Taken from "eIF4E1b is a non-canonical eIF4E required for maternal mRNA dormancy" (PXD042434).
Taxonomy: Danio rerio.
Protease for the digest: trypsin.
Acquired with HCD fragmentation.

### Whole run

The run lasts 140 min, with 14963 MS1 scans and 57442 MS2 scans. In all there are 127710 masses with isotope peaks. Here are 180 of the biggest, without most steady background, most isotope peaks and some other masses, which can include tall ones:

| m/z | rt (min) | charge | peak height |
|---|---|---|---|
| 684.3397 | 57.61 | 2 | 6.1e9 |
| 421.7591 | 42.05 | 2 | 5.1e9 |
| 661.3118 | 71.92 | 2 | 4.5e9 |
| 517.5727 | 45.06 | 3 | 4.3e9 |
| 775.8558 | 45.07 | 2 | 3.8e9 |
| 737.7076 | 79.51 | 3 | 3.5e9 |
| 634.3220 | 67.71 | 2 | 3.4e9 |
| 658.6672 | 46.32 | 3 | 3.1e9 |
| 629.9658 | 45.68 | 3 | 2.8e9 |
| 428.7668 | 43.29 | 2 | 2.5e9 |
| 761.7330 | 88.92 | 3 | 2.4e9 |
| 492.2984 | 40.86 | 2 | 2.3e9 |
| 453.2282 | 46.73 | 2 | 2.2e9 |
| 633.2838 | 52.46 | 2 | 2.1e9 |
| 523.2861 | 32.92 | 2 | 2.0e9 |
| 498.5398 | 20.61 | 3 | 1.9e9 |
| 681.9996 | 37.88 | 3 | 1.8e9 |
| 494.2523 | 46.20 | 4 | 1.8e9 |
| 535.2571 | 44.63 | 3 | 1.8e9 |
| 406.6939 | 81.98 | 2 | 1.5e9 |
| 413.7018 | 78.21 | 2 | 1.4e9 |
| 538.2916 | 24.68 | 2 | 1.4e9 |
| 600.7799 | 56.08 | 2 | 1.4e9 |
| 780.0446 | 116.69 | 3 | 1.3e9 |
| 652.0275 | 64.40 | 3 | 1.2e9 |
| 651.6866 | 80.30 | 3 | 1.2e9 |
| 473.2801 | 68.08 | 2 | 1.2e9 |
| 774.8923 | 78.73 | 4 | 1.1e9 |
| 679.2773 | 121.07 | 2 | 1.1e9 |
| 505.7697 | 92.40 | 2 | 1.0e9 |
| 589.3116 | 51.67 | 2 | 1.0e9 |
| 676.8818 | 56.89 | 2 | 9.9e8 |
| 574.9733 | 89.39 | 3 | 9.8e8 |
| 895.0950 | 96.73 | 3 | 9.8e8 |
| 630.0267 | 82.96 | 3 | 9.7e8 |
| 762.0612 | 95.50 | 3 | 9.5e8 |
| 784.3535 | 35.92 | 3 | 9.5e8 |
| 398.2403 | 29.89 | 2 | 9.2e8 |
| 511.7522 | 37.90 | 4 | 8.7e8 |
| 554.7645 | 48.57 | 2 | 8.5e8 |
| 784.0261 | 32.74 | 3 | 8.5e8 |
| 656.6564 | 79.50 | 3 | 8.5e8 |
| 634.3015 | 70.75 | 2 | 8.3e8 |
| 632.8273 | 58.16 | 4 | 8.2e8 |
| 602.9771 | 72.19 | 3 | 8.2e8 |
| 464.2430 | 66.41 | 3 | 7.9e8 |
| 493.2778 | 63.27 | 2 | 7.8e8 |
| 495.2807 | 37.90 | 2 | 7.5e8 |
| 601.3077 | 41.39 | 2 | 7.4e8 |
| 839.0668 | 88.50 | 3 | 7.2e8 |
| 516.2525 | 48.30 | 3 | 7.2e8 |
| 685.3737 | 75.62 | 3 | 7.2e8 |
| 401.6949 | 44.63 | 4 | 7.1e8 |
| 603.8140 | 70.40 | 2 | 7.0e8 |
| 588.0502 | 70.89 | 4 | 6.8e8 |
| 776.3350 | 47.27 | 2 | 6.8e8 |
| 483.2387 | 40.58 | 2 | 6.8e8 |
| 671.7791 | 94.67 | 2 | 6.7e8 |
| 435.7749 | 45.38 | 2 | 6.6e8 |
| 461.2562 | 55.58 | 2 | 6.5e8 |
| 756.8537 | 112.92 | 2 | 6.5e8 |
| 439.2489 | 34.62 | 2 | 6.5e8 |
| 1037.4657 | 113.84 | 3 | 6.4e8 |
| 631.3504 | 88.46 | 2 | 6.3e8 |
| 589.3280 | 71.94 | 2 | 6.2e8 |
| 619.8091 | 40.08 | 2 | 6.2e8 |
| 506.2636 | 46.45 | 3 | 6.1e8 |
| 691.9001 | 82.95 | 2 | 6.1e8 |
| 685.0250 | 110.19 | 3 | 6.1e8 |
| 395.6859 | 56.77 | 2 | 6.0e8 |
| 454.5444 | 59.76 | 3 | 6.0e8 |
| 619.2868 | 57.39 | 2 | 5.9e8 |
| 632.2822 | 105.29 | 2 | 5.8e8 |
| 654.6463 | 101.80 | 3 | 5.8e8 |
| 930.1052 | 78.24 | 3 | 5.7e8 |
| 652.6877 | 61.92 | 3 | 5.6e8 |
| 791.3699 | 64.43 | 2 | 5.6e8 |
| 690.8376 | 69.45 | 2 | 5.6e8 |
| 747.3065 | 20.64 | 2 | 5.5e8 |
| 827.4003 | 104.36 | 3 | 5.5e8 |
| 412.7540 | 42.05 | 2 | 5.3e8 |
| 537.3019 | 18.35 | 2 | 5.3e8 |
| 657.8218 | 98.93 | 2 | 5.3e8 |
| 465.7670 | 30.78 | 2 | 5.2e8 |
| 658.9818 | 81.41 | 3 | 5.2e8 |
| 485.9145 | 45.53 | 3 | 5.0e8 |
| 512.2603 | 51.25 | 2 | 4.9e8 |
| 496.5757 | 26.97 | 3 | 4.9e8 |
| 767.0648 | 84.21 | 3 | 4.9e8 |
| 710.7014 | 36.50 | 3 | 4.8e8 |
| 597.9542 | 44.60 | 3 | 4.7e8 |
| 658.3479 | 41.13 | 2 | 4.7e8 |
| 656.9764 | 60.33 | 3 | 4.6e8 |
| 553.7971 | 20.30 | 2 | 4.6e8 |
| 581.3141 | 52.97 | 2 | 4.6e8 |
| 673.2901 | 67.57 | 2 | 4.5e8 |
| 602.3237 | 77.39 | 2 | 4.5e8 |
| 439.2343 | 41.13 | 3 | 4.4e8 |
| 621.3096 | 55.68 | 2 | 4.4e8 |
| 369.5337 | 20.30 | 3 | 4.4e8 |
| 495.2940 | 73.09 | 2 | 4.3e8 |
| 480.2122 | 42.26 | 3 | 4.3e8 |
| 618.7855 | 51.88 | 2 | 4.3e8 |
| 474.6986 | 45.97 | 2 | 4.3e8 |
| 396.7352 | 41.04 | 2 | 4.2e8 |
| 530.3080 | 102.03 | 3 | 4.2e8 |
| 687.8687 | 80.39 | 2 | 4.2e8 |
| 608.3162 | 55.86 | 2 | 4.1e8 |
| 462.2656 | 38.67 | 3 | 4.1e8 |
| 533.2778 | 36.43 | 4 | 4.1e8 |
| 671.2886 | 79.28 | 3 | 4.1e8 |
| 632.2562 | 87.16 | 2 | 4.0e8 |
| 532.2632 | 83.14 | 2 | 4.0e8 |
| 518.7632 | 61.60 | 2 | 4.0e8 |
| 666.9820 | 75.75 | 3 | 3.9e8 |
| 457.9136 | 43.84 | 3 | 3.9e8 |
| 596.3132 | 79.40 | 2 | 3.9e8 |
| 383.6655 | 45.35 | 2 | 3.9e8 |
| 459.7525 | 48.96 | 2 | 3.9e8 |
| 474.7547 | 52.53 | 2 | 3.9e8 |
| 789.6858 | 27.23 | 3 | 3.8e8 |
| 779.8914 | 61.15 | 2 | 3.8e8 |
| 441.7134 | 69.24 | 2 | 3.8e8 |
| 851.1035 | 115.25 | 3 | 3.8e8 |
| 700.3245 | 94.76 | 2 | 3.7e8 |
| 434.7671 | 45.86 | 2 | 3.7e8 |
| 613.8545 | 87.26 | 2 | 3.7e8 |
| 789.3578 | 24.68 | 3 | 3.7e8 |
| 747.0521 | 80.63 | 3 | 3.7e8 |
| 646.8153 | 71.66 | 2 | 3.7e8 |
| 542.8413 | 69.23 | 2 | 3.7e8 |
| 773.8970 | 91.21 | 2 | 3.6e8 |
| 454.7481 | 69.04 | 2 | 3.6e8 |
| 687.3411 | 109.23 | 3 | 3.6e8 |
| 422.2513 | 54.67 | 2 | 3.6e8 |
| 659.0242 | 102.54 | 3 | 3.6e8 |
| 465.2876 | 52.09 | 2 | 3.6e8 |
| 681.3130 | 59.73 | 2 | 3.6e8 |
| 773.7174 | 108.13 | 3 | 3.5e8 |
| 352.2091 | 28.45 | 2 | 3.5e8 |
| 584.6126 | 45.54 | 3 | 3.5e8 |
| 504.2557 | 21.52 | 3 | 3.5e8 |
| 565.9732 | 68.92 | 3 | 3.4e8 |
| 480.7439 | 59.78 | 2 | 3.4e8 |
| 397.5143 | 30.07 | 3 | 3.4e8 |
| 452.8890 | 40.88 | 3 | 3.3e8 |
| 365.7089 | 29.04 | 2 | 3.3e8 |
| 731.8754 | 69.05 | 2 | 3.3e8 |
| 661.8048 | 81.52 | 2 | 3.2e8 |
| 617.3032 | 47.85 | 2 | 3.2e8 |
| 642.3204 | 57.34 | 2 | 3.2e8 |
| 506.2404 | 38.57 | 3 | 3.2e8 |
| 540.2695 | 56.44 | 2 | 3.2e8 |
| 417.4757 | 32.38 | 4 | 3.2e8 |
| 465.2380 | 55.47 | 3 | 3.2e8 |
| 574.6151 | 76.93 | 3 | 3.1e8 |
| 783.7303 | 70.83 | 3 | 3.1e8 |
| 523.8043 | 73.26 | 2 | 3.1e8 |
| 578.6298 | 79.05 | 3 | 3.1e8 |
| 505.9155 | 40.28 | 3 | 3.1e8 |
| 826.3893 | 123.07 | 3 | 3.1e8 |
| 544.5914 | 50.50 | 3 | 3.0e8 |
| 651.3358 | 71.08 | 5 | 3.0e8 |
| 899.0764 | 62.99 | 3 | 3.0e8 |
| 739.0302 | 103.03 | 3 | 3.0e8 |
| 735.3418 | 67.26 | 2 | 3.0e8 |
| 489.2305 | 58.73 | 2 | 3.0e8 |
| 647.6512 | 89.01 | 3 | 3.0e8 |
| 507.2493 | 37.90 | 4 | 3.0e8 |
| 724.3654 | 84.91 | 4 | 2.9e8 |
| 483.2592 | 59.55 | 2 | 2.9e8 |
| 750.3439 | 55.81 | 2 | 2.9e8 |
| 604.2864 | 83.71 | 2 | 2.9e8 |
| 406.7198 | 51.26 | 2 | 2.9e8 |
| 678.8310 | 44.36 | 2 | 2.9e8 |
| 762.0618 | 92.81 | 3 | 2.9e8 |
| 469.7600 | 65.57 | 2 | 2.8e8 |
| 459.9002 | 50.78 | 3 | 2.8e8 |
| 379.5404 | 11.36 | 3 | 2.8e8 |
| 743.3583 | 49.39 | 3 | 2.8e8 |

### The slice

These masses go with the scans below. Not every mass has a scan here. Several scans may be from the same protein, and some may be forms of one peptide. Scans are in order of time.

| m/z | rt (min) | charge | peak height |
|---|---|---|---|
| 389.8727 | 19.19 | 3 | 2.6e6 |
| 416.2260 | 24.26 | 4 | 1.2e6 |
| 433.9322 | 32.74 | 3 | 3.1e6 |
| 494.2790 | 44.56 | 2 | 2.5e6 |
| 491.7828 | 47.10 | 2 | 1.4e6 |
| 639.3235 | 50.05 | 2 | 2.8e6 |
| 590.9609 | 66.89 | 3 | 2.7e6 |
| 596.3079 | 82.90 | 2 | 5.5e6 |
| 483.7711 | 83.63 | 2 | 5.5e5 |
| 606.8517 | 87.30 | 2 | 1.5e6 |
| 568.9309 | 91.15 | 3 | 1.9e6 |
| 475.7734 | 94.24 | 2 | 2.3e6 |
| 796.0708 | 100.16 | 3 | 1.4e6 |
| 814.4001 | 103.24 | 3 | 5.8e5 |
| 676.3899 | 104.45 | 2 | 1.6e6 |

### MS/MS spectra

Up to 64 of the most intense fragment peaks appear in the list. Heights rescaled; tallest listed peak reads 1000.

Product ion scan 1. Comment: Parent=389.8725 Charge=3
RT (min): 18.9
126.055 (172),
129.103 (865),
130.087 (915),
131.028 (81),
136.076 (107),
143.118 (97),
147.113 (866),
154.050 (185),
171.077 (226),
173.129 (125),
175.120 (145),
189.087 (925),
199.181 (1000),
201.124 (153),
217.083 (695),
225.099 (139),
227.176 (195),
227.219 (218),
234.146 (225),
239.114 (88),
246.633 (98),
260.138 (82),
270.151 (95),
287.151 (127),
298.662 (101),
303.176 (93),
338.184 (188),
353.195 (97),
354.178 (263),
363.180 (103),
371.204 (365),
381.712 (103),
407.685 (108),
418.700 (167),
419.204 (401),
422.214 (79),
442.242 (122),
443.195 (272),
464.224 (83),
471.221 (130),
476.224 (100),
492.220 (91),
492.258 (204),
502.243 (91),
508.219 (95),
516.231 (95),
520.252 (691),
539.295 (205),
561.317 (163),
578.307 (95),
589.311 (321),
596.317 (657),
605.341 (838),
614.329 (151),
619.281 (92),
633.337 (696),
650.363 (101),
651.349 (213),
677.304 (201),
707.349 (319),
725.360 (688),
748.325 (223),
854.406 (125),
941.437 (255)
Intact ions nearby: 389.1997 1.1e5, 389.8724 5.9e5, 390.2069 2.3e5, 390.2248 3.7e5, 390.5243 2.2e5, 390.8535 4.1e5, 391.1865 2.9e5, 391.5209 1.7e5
Best match: LLSEEGPAHSK 99%
Protein: Double-stranded RNA-binding protein Staufen homolog 1 isoform X1 (stau1, A0AC58JQK6)
Fragment assignments: y_1-H2O = 129.103 | y_1-NH3 = 130.087 | y_1 = 147.113 | int(LS-CO) = 173.129 | int(SE-CO) = 189.087 | a_2 = 199.181 | int(LS) = 201.124 | int(SE) = 217.083 | int(HS) = 225.099 | b_2 = 227.176 | y_2 = 234.146 | y_5++ = 270.151 | y_6++ = 298.662 | y_3-H2O = 353.195 | y_3-NH3 = 354.178 | y_7++ = 363.180 | y_3 = 371.204 | y_8-H2O++ = 418.700 | y_4 = 442.242 | y_9++ = 471.221 | b_10-H2O++ = 502.243 | y_5 = 539.295 | y_6-H2O = 578.307 | y_6 = 596.317 | y_7-H2O = 707.349 | y_7 = 725.360 | y_8 = 854.406 | y_9 = 941.437

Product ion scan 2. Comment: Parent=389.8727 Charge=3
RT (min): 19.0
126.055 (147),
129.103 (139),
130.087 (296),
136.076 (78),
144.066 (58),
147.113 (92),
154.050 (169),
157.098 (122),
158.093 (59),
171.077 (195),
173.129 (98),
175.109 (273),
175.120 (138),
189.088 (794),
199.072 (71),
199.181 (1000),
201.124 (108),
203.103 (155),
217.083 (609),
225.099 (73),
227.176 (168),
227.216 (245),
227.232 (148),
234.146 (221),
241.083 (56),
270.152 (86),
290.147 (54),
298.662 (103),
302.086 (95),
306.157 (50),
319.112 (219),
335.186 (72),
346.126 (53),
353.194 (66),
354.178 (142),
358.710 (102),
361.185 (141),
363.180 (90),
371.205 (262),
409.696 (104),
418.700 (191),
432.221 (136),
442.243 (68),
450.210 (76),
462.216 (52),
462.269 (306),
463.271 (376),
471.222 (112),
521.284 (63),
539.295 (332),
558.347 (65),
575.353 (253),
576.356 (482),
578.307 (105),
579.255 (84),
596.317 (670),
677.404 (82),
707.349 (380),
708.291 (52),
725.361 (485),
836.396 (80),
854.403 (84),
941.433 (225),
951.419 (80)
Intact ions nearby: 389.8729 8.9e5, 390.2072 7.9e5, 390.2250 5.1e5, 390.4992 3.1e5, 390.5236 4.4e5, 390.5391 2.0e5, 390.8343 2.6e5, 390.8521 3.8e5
The same precursor as scan 1 and at about the same time. Recurring here: that scan's y_5++, y_6, y_6++, y_7, y_7++, y_8, y_9 and y_9++.
Best match: LLSEEGPAHSK 99%
Protein: Double-stranded RNA-binding protein Staufen homolog 1 isoform X1 (stau1, A0AC58JQK6)
Fragment assignments: y_1-H2O = 129.103 | y_1-NH3 = 130.087 | y_1 = 147.113 | int(LS-CO) = 173.129 | int(SE-CO) = 189.088 | int(SE-H2O) = 199.072 | a_2 = 199.181 | int(LS) = 201.124 | int(SE) = 217.083 | int(HS) = 225.099 | b_2 = 227.176 | y_2 = 234.146 | y_5++ = 270.152 | y_6-NH3++ = 290.147 | y_6++ = 298.662 | int(PAH) = 306.157 | int(SEE) = 346.126 | y_3-H2O = 353.194 | y_3-NH3 = 354.178 | y_7++ = 363.180 | y_3 = 371.205 | y_8-H2O++ = 418.700 | y_4 = 442.243 | y_9-H2O++ = 462.216 | y_9++ = 471.222 | y_5-H2O = 521.284 | y_5 = 539.295 | y_6-H2O = 578.307 | y_6 = 596.317 | y_7-H2O = 707.349 | y_7 = 725.361 | y_8-H2O = 836.396 | y_8 = 854.403 | y_9 = 941.433

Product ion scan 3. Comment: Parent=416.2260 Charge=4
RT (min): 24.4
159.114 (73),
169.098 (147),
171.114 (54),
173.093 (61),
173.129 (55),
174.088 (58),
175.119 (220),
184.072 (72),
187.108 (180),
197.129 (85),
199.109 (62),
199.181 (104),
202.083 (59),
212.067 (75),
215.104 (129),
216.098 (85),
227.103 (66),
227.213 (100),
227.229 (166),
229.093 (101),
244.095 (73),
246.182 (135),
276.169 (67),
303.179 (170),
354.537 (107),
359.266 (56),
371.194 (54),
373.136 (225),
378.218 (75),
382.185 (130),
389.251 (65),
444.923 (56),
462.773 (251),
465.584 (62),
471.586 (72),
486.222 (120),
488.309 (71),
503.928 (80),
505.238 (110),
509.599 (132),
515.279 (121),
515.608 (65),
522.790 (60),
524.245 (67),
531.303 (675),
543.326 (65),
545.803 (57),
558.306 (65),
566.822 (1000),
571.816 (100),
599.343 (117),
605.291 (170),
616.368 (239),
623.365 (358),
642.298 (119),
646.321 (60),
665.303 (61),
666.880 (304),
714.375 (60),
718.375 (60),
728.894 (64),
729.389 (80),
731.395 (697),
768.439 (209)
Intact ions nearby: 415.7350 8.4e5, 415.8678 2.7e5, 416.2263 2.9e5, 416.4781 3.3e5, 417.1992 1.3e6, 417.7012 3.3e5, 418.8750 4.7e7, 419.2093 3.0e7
Best match: TNNSLAHRPQGPLTR 99%
Protein: Double-stranded RNA-binding protein Staufen homolog 1 isoform X1 (stau1, A0AC58JQK6)
Fragment assignments: int(NS-CO) = 174.088 | y_1 = 175.119 | int(NS-H2O) = 184.072 | int(NS) = 202.083 | b_2 = 216.098 | int(NN) = 229.093 | y_2 = 276.169 | y_9+++ = 354.537 | y_10+++ = 378.218 | y_3 = 389.251 | y_12+++ = 444.923 | y_8++ = 462.773 | y_9-NH3++ = 522.790 | y_9++ = 531.303 | y_5 = 543.326 | y_10-NH3++ = 558.306 | y_10++ = 566.822 | y_11++ = 623.365 | y_12++ = 666.880 | y_7 = 768.439

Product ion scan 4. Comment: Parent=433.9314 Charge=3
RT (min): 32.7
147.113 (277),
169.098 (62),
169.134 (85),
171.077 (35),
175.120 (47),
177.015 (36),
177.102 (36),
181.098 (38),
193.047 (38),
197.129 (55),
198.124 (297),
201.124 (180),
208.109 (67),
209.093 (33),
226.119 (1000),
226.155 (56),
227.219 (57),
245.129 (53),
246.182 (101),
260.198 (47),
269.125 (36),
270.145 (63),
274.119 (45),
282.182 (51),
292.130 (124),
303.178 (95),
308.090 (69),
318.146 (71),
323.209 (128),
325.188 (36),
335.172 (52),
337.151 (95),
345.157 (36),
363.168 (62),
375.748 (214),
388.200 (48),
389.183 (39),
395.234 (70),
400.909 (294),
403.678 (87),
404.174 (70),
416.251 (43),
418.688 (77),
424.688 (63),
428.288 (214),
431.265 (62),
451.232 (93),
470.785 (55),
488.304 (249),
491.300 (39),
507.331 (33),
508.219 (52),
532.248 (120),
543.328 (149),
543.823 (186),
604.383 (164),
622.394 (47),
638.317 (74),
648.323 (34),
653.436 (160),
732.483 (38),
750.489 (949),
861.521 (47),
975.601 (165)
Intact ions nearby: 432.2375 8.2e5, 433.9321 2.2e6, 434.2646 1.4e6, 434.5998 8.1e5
Best match: VPQPQPPKPALK 99%
Protein: Double-stranded RNA-binding protein Staufen homolog 1 isoform X1 (stau1, A0AC58JQK6)
Fragment assignments: y_1 = 147.113 | a_2 = 169.134 | b_2 = 197.129 | y_2 = 260.198 | int(PAL) = 282.182 | int(PPK) = 323.209 | b_3 = 325.188 | y_7++ = 375.748 | y_11+++ = 400.909 | y_4 = 428.288 | y_8-NH3++ = 431.265 | int(PQPQ) = 451.232 | y_9++ = 488.304 | int(PPKPA) = 491.300 | int(PKPAL) = 507.331 | y_10-NH3++ = 543.823 | int(PPKPAL) = 604.383 | y_6 = 653.436 | y_7 = 750.489 | y_8-NH3 = 861.521 | y_9 = 975.601

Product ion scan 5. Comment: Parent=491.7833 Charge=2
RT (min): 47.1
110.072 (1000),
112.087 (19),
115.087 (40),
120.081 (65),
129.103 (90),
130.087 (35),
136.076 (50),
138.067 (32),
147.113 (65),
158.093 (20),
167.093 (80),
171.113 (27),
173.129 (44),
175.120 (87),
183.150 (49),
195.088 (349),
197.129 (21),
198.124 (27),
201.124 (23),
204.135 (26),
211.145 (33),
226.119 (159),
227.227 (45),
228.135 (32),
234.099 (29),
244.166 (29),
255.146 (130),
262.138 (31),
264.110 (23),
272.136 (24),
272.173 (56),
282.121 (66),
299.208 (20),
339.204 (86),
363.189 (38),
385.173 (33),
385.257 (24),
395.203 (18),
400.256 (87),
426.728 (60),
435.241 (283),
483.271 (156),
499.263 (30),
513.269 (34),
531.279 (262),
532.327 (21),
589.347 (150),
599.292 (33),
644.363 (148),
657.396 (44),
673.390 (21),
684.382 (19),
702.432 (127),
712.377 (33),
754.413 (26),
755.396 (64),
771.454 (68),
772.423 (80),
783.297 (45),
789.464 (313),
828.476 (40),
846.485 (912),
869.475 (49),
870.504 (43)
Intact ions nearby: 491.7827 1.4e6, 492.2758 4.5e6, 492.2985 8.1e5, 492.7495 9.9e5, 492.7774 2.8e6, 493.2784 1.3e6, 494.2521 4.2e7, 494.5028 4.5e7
Best match: LPQLPATDK 99%
Protein: Double-stranded RNA-binding protein Staufen homolog 1 isoform X1 (stau1, A0AC58JQK6)
Fragment assignments: y_1-H2O = 129.103 | y_1-NH3 = 130.087 | y_1 = 147.113 | a_2 = 183.150 | b_2 = 211.145 | y_2 = 262.138 | b_3 = 339.204 | y_3 = 363.189 | int(PATD) = 385.173 | y_8-NH3++ = 426.728 | y_8++ = 435.241 | parent-NH3++ = 483.271 | y_5-H2O = 513.269 | y_5 = 531.279 | y_6 = 644.363 | y_7-H2O = 754.413 | y_7-NH3 = 755.396 | y_7 = 772.423 | y_8 = 869.475
Apparently also in the isolation window: HGSLGFLPR, charge 2, m/z 492.28; its peaks: y_1 = 175.120 | b_2 = 195.088 | y_2 = 272.173 | b_3 = 282.121 | y_3 = 385.257 | b_4 = 395.203 | y_4 = 532.327 | y_5 = 589.347 | b_6 = 599.292 | y_6 = 702.432 | b_7 = 712.377 | y_7 = 789.464 | y_8 = 846.485

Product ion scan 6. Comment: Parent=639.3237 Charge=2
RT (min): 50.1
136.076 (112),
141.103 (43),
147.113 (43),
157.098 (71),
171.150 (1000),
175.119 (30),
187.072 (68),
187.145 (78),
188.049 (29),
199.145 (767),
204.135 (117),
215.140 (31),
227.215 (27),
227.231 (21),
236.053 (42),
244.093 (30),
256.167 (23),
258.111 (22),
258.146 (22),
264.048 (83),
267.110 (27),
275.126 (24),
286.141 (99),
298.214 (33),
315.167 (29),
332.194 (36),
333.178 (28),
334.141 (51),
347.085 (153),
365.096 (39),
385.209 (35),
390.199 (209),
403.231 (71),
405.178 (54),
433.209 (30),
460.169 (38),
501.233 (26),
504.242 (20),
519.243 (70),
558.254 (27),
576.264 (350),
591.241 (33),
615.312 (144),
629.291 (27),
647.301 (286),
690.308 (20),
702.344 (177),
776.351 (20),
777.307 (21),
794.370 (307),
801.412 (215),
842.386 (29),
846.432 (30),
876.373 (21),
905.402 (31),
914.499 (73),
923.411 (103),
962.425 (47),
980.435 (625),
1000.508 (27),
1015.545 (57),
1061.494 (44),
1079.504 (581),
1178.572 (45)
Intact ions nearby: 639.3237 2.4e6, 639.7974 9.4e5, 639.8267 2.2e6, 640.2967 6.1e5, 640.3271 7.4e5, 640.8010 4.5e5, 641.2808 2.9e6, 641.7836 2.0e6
Best match: VVVGEFAGEGEGK 99%
Protein: Double-stranded RNA-binding protein Staufen homolog 1 isoform X1 (stau1, A0AC58JQK6)
Fragment assignments: y_1 = 147.113 | int(VG) = 157.098 | a_2 = 171.150 | int(GE) = 187.072 | b_2 = 199.145 | y_2 = 204.135 | int(GEG) = 244.093 | int(VVG) = 256.167 | int(AGE) = 258.111 | int(VGE) = 286.141 | b_3 = 298.214 | y_3-H2O = 315.167 | y_3 = 333.178 | int(GEF) = 334.141 | int(VVGE) = 385.209 | y_4 = 390.199 | int(GEFA) = 405.178 | int(VGEF) = 433.209 | y_5-H2O = 501.233 | y_5 = 519.243 | y_6-H2O = 558.254 | y_6 = 576.264 | y_7-H2O = 629.291 | y_7 = 647.301 | y_8 = 794.370 | y_9-H2O = 905.402 | y_9 = 923.411 | y_10-H2O = 962.425 | y_10 = 980.435 | y_11-H2O = 1061.494 | y_11 = 1079.504 | y_12 = 1178.572

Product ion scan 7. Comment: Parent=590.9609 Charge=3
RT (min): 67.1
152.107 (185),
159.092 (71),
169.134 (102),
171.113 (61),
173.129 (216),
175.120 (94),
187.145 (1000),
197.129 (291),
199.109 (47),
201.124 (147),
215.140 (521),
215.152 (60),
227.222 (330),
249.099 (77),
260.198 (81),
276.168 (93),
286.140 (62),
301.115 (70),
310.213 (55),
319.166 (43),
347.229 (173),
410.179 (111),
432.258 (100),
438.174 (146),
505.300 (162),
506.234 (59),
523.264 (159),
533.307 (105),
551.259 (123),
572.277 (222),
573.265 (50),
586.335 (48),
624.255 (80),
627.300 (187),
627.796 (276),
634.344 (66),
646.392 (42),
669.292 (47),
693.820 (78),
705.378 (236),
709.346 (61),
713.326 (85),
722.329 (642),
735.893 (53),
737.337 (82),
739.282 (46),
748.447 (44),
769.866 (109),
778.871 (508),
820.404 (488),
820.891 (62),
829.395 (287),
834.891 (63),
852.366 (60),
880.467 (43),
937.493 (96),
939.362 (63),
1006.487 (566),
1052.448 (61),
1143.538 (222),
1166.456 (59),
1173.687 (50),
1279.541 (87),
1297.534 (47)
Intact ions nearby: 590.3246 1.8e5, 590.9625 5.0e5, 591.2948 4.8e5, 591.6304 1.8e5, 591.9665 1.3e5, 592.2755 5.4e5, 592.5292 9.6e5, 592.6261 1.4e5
Best match: LTLGDQHWDAEGTSIK 99%
Protein: Double-stranded RNA-binding protein Staufen homolog 1 isoform X1 (stau1, A0AC58JQK6)
Fragment assignments: imm W = 159.092 | int(LG) = 171.113 | int(SI-CO) = 173.129 | a_2 = 187.145 | b_2-H2O = 197.129 | int(SI) = 201.124 | b_2 = 215.140 | y_2 = 260.198 | int(LGD) = 286.140 | int(GDQ) = 301.115 | b_3-H2O = 310.213 | y_3 = 347.229 | int(GDQH) = 438.174 | y_5 = 505.300 | y_10++ = 572.277 | y_11-H2O++ = 627.300 | y_11-NH3++ = 627.796 | y_6 = 634.344 | y_12++ = 693.820 | y_7 = 705.378 | y_13-H2O++ = 713.326 | y_13++ = 722.329 | y_14-H2O++ = 769.866 | y_14++ = 778.871 | y_8 = 820.404 | y_15++ = 829.395 | y_9 = 1006.487 | y_10 = 1143.538

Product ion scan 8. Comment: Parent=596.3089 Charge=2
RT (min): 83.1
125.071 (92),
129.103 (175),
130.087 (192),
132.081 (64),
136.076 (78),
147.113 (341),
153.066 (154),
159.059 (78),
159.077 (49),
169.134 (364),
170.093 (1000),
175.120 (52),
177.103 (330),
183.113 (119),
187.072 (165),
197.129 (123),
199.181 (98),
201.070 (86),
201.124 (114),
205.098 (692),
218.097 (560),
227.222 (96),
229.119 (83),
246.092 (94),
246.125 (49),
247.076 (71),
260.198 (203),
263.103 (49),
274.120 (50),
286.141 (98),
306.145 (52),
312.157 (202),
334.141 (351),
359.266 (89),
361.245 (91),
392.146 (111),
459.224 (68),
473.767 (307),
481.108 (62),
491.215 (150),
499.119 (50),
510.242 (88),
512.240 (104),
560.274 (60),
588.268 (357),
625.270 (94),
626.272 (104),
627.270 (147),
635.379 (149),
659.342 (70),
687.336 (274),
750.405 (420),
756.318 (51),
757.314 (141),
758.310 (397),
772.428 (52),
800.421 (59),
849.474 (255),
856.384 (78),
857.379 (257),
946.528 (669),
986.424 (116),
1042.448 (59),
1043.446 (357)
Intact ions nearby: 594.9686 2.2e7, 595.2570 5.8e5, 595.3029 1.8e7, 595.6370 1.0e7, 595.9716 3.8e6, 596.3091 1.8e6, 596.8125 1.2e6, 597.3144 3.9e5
Best match: NMPVDFEVLK 99%
Protein: Double-stranded RNA-binding protein Staufen homolog 1 isoform X1 (stau1, A0AC58JQK6)
Fragment assignments: y_1-H2O = 129.103 | y_1-NH3 = 130.087 | y_1 = 147.113 | a_2 = 218.097 | b_2 = 246.092 | y_2 = 260.198 | int(PVD) = 312.157 | y_3 = 359.266 | int(DFE) = 392.146 | int(PVDF) = 459.224 | y_8++ = 473.767 | int(VDFE) = 491.215 | int(PVDFE) = 588.268 | y_5 = 635.379 | int(PVDFEV) = 687.336 | y_6 = 750.405 | y_7 = 849.474 | y_8 = 946.528

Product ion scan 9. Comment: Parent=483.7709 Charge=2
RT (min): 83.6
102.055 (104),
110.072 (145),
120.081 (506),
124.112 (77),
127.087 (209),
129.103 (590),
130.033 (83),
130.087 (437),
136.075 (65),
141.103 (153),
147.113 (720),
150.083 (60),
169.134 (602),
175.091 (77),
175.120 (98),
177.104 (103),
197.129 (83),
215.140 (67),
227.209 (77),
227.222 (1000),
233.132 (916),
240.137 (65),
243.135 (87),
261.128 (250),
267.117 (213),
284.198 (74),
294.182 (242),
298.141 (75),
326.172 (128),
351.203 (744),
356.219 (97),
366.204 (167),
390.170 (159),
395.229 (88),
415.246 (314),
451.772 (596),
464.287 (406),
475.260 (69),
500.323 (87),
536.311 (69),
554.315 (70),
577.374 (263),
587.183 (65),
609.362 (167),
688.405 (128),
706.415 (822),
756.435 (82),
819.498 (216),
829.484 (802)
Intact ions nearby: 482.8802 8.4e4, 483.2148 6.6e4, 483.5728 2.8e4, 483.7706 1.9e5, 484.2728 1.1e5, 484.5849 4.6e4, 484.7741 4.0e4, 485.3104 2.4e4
Best match: M[Oxidation]LELLGFK 99%
Protein: Double-stranded RNA-binding protein Staufen homolog 1 isoform X1 (stau1, A0AC58JQK6)
Fragment assignments: imm E = 102.055 | imm F = 120.081 | y_1-H2O = 129.103 | y_1-NH3 = 130.087 | y_1 = 147.113 | b_2-CH4SO = 197.129 | int(LE-CO) = 215.140 | a_2 = 233.132 | int(LE) = 243.135 | b_2 = 261.128 | int(LLG) = 284.198 | y_2 = 294.182 | b_3-CH4SO = 326.172 | y_3 = 351.203 | int(LEL) = 356.219 | b_3 = 390.170 | parent-CH4SO++ = 451.772 | y_4 = 464.287 | parent-NH3++ = 475.260 | y_5 = 577.374 | b_6-CH4SO = 609.362 | y_6-H2O = 688.405 | y_6 = 706.415 | b_7-CH4SO = 756.435 | y_7 = 819.498

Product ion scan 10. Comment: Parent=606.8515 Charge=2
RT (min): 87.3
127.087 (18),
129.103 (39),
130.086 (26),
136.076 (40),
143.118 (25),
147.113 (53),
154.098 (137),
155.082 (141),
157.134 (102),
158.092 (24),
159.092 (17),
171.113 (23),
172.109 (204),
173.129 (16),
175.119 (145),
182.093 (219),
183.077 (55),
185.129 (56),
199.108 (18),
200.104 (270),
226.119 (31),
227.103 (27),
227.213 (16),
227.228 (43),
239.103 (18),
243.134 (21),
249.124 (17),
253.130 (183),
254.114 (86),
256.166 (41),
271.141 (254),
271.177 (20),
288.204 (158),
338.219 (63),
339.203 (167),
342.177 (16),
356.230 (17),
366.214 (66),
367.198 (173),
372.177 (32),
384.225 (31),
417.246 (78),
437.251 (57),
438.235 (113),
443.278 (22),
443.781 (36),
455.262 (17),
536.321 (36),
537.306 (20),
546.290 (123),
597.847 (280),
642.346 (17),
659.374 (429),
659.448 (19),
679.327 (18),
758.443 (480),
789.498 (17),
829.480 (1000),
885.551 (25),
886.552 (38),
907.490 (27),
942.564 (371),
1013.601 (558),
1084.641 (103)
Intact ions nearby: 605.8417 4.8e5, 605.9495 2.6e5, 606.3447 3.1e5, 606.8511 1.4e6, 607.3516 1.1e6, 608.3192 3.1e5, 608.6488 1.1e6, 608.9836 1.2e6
Best match: QAAIAVLEELR 99%
Protein: Double-stranded RNA-binding protein Staufen homolog 1 isoform X1 (stau1, A0AC58JQK6)
Fragment assignments: int(AV-CO) = 143.118 | int(AI-CO) = 157.134 | y_1-NH3 = 158.092 | int(AV) = 171.113 | a_2 = 172.109 | y_1 = 175.119 | b_2-H2O = 182.093 | b_2-NH3 = 183.077 | int(AI) = 185.129 | b_2 = 200.104 | int(LE) = 243.134 | b_3-H2O = 253.130 | b_3-NH3 = 254.114 | int(AAI) = 256.166 | b_3 = 271.141 | y_2-NH3 = 271.177 | y_2 = 288.204 | a_4 = 356.230 | b_4-H2O = 366.214 | b_4-NH3 = 367.198 | int(LEE) = 372.177 | b_4 = 384.225 | y_3 = 417.246 | b_5-H2O = 437.251 | b_5-NH3 = 438.235 | b_5 = 455.262 | b_6-H2O = 536.321 | b_6-NH3 = 537.306 | y_4 = 546.290 | parent-H2O++ = 597.847 | y_5-NH3 = 642.346 | y_5 = 659.374 | y_6 = 758.443 | y_7 = 829.480 | b_9-H2O = 907.490 | y_8 = 942.564 | y_9 = 1013.601 | y_10 = 1084.641

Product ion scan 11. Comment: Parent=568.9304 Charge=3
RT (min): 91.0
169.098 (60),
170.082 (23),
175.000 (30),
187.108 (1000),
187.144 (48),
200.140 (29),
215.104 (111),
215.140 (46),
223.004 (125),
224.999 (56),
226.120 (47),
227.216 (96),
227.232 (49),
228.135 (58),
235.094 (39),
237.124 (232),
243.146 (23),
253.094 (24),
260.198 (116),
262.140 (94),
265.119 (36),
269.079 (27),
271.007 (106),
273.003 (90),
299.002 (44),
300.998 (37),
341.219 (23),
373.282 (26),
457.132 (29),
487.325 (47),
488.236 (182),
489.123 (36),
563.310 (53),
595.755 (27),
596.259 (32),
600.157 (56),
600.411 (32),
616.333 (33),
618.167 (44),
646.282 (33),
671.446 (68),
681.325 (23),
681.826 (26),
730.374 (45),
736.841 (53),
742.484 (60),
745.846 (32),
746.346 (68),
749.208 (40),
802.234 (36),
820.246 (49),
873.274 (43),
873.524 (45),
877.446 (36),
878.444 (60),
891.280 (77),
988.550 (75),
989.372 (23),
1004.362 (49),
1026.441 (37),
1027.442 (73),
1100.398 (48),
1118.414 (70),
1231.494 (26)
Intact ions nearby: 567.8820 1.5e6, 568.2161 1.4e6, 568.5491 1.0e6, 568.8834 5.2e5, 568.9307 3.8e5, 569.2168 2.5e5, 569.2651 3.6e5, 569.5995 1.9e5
Best match: DVESC[+45.9877]HDMAALNILK 90%
Protein: Double-stranded RNA-binding protein Staufen homolog 1 isoform X1 (stau1, A0AC58JQK6)
Fragment assignments: a_2 = 187.108 | y_3++ = 187.144 | int(LN-CO) = 200.140 | b_2 = 215.104 | int(LN) = 228.135 | int(HD) = 253.094 | y_2 = 260.198 | int(LNI) = 341.219 | y_3 = 373.282 | y_4 = 487.325 | int(SC[+45.9877]HD) = 489.123 | y_10++ = 563.310 | y_5 = 600.411 | y_6 = 671.446 | y_12++ = 681.325 | y_12++ isotope = 681.826 | y_13-H2O++ = 736.841 | y_7 = 742.484 | y_13++ = 745.846 | y_8 = 873.524 | y_9 = 988.550

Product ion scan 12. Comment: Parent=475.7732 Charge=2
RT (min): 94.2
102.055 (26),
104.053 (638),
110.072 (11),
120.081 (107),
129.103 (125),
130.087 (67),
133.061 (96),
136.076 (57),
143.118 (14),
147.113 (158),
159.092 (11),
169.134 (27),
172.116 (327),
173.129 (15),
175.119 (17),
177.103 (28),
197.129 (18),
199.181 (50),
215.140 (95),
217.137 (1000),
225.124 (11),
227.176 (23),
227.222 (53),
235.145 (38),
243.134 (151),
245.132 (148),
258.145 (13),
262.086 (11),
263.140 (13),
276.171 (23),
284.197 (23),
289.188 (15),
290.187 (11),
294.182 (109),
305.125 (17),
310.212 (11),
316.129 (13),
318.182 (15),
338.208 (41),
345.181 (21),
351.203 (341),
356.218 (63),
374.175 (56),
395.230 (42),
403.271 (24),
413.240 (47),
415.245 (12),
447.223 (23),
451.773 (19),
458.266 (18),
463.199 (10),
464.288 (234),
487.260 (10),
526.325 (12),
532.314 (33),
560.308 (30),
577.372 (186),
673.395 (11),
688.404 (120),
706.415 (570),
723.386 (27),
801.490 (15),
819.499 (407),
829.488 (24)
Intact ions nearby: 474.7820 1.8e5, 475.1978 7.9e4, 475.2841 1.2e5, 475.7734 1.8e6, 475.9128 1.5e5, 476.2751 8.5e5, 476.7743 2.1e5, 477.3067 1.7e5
Relative to scan 9, this peptide measures about 16.00 Da lighter. The peaks in common include scan 9's y_1, y_2, y_3, y_4, y_5, y_6 and y_7. Moved by the same mass: scan 9's b_2 to 245.132, b_3 to 374.175.
Best match: MLELLGFK 99%
Protein: Double-stranded RNA-binding protein Staufen homolog 1 isoform X1 (stau1, A0AC58JQK6)
Fragment assignments: imm E = 102.055 | imm M = 104.053 | imm F = 120.081 | y_1-H2O = 129.103 | y_1-NH3 = 130.087 | y_1 = 147.113 | int(LL-CO) = 199.181 | int(LE-CO) = 215.140 | a_2 = 217.137 | int(LE-H2O) = 225.124 | int(LL) = 227.176 | int(LE) = 243.134 | b_2 = 245.132 | y_2-H2O = 276.171 | int(LLG) = 284.197 | y_5++ = 289.188 | y_2 = 294.182 | int(LGF) = 318.182 | int(LEL-H2O) = 338.208 | y_3 = 351.203 | int(LEL) = 356.218 | b_3 = 374.175 | int(ELLG) = 413.240 | y_4 = 464.288 | b_4 = 487.260 | y_5 = 577.372 | y_6-H2O = 688.404 | y_6 = 706.415 | y_7-H2O = 801.490 | y_7 = 819.499

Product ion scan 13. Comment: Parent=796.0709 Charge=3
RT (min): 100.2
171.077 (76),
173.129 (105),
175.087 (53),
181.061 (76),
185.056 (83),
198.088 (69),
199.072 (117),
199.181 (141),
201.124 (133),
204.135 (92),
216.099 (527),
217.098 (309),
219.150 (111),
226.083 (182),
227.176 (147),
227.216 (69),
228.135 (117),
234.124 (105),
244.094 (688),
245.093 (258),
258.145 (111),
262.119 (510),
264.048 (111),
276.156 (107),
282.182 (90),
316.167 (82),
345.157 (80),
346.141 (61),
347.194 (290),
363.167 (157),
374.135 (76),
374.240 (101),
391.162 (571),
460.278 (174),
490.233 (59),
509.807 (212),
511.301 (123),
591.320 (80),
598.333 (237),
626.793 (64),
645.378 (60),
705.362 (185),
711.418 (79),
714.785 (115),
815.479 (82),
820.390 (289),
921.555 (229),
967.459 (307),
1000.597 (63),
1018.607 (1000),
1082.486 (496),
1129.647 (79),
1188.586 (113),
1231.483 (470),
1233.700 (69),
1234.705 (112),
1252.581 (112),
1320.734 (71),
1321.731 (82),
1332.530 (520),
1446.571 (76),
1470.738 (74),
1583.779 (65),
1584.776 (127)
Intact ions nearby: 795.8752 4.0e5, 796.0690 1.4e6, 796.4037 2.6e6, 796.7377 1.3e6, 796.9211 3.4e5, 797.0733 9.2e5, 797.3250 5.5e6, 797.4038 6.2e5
Best match: NEFVSLINC[+45.9877]SSQPPLISHGIGK 90%
Protein: Double-stranded RNA-binding protein Staufen homolog 1 isoform X1 (stau1, A0AC58JQK6)
Fragment assignments: int(SL-CO) = 173.129 | int(LI-CO) = 199.181 | int(SL) = 201.124 | y_2 = 204.135 | a_2 = 216.099 | b_2-H2O = 226.083 | int(LI) = 227.176 | int(IN) = 228.135 | b_2 = 244.094 | int(NC[+45.9877]) = 264.048 | a_3 = 363.167 | b_3-NH3 = 374.135 | y_4 = 374.240 | b_3 = 391.162 | b_4 = 490.233 | y_10++ = 509.807 | y_5 = 511.301 | y_6 = 598.333 | int(PPLISH) = 645.378 | y_7 = 711.418 | y_9 = 921.555 | y_10-H2O = 1000.597 | y_10 = 1018.607 | y_11-NH3 = 1129.647 | y_12 = 1233.700 | y_13 = 1320.734 | y_13 isotope = 1321.731 | y_15 = 1583.779

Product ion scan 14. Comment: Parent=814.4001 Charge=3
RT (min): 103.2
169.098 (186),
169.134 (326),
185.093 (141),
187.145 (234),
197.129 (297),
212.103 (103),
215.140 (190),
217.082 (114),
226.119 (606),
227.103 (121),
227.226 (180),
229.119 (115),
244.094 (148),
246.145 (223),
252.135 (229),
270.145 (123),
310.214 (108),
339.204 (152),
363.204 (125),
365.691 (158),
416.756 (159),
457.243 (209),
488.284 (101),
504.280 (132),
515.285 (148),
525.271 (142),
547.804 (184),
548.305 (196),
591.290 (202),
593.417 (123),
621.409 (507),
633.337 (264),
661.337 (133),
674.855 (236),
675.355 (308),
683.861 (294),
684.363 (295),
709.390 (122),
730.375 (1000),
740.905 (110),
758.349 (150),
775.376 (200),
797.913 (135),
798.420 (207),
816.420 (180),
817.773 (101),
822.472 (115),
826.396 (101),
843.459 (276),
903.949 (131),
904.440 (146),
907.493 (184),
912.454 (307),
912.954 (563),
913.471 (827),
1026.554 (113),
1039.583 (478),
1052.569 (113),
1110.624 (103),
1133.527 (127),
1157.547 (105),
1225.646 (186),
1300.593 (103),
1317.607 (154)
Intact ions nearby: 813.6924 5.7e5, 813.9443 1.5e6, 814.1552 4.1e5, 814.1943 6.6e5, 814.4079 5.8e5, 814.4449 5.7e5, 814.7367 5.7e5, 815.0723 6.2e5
Best match: EPILQQITEMTDEPAQENLNK 90%
Protein: Double-stranded RNA-binding protein Staufen homolog 1 isoform X1 (stau1, A0AC58JQK6)
Fragment assignments: b_2 = 227.103 | y_8++ = 457.243 | y_4 = 488.284 | b_6 = 709.390 | y_7-H2O = 798.420 | y_7 = 816.420 | b_7 = 822.472 | y_8 = 913.471 | b_9 = 1052.569 | y_10 = 1157.547

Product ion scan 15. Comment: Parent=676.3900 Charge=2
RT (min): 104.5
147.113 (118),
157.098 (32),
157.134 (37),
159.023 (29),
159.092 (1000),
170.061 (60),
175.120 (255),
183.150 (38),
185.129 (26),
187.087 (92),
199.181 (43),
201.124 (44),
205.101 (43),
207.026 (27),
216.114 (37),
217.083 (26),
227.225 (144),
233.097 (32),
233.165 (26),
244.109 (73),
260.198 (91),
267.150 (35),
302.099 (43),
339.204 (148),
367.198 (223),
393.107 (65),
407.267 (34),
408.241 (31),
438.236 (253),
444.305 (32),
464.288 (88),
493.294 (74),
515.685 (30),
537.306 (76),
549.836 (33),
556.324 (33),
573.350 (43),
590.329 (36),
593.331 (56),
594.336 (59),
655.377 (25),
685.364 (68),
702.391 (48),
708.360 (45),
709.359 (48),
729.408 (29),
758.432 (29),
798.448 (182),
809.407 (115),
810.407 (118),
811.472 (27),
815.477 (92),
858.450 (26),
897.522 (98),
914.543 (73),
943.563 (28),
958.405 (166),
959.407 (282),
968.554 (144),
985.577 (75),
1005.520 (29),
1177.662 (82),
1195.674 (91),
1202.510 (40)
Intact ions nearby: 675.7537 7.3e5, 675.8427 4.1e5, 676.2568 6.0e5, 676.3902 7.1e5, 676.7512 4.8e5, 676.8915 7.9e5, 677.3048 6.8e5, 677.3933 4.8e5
Best match: [Gln->pyro-Glu]-QAAIAVLEELRR 99%
Protein: Double-stranded RNA-binding protein Staufen homolog 1 isoform X1 (stau1, A0AC58JQK6)
Fragment assignments: y_1 = 175.120 | a_4 = 339.204 | b_4 = 367.198 | y_6++ = 408.241 | b_5 = 438.236 | y_3 = 444.305 | y_8++ = 493.294 | b_6 = 537.306 | y_9++ = 549.836 | y_4-NH3 = 556.324 | y_4 = 573.350 | y_5-NH3 = 685.364 | y_5 = 702.391 | y_6-NH3 = 798.448 | y_6 = 815.477 | y_7-NH3 = 897.522 | y_7 = 914.543 | y_8-NH3 = 968.554 | y_8 = 985.577 | b_11 = 1177.662

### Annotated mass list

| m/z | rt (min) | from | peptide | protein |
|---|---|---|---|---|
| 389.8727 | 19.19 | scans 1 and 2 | LLSEEGPAHSK | stau1 |
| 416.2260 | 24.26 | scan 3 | TNNSLAHRPQGPLTR | stau1 |
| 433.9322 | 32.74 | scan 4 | VPQPQPPKPALK | stau1 |
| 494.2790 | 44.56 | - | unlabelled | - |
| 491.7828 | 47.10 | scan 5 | LPQLPATDK | stau1 |
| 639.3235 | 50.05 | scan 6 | VVVGEFAGEGEGK | stau1 |
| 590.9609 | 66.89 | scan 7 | LTLGDQHWDAEGTSIK | stau1 |
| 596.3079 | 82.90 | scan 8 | NMPVDFEVLK | stau1 |
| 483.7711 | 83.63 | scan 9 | M[Oxidation]LELLGFK | stau1 |
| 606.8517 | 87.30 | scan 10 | QAAIAVLEELR | stau1 |
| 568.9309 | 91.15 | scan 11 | DVESC[+45.9877]HDMAALNILK | stau1 |
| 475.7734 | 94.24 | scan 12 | MLELLGFK | stau1 |
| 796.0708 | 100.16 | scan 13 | NEFVSLINC[+45.9877]SSQPPLISHGIGK | stau1 |
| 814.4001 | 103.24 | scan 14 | EPILQQITEMTDEPAQENLNK | stau1 |
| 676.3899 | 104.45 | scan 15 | [Gln->pyro-Glu]-QAAIAVLEELRR | stau1 |

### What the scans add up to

- Scans 1, 2, 3, 4, 5, 6, 7, 8, 9, 10, 11, 12, 13, 14 and 15: 13 peptides of Double-stranded RNA-binding protein Staufen homolog 1 isoform X1 (stau1, A0AC58JQK6). These scans cover residues 94-104, 110-125, 264-284, 298-307, 321-333, 341-361, 449-468, 577-591 and 618-654 of its 731 residues.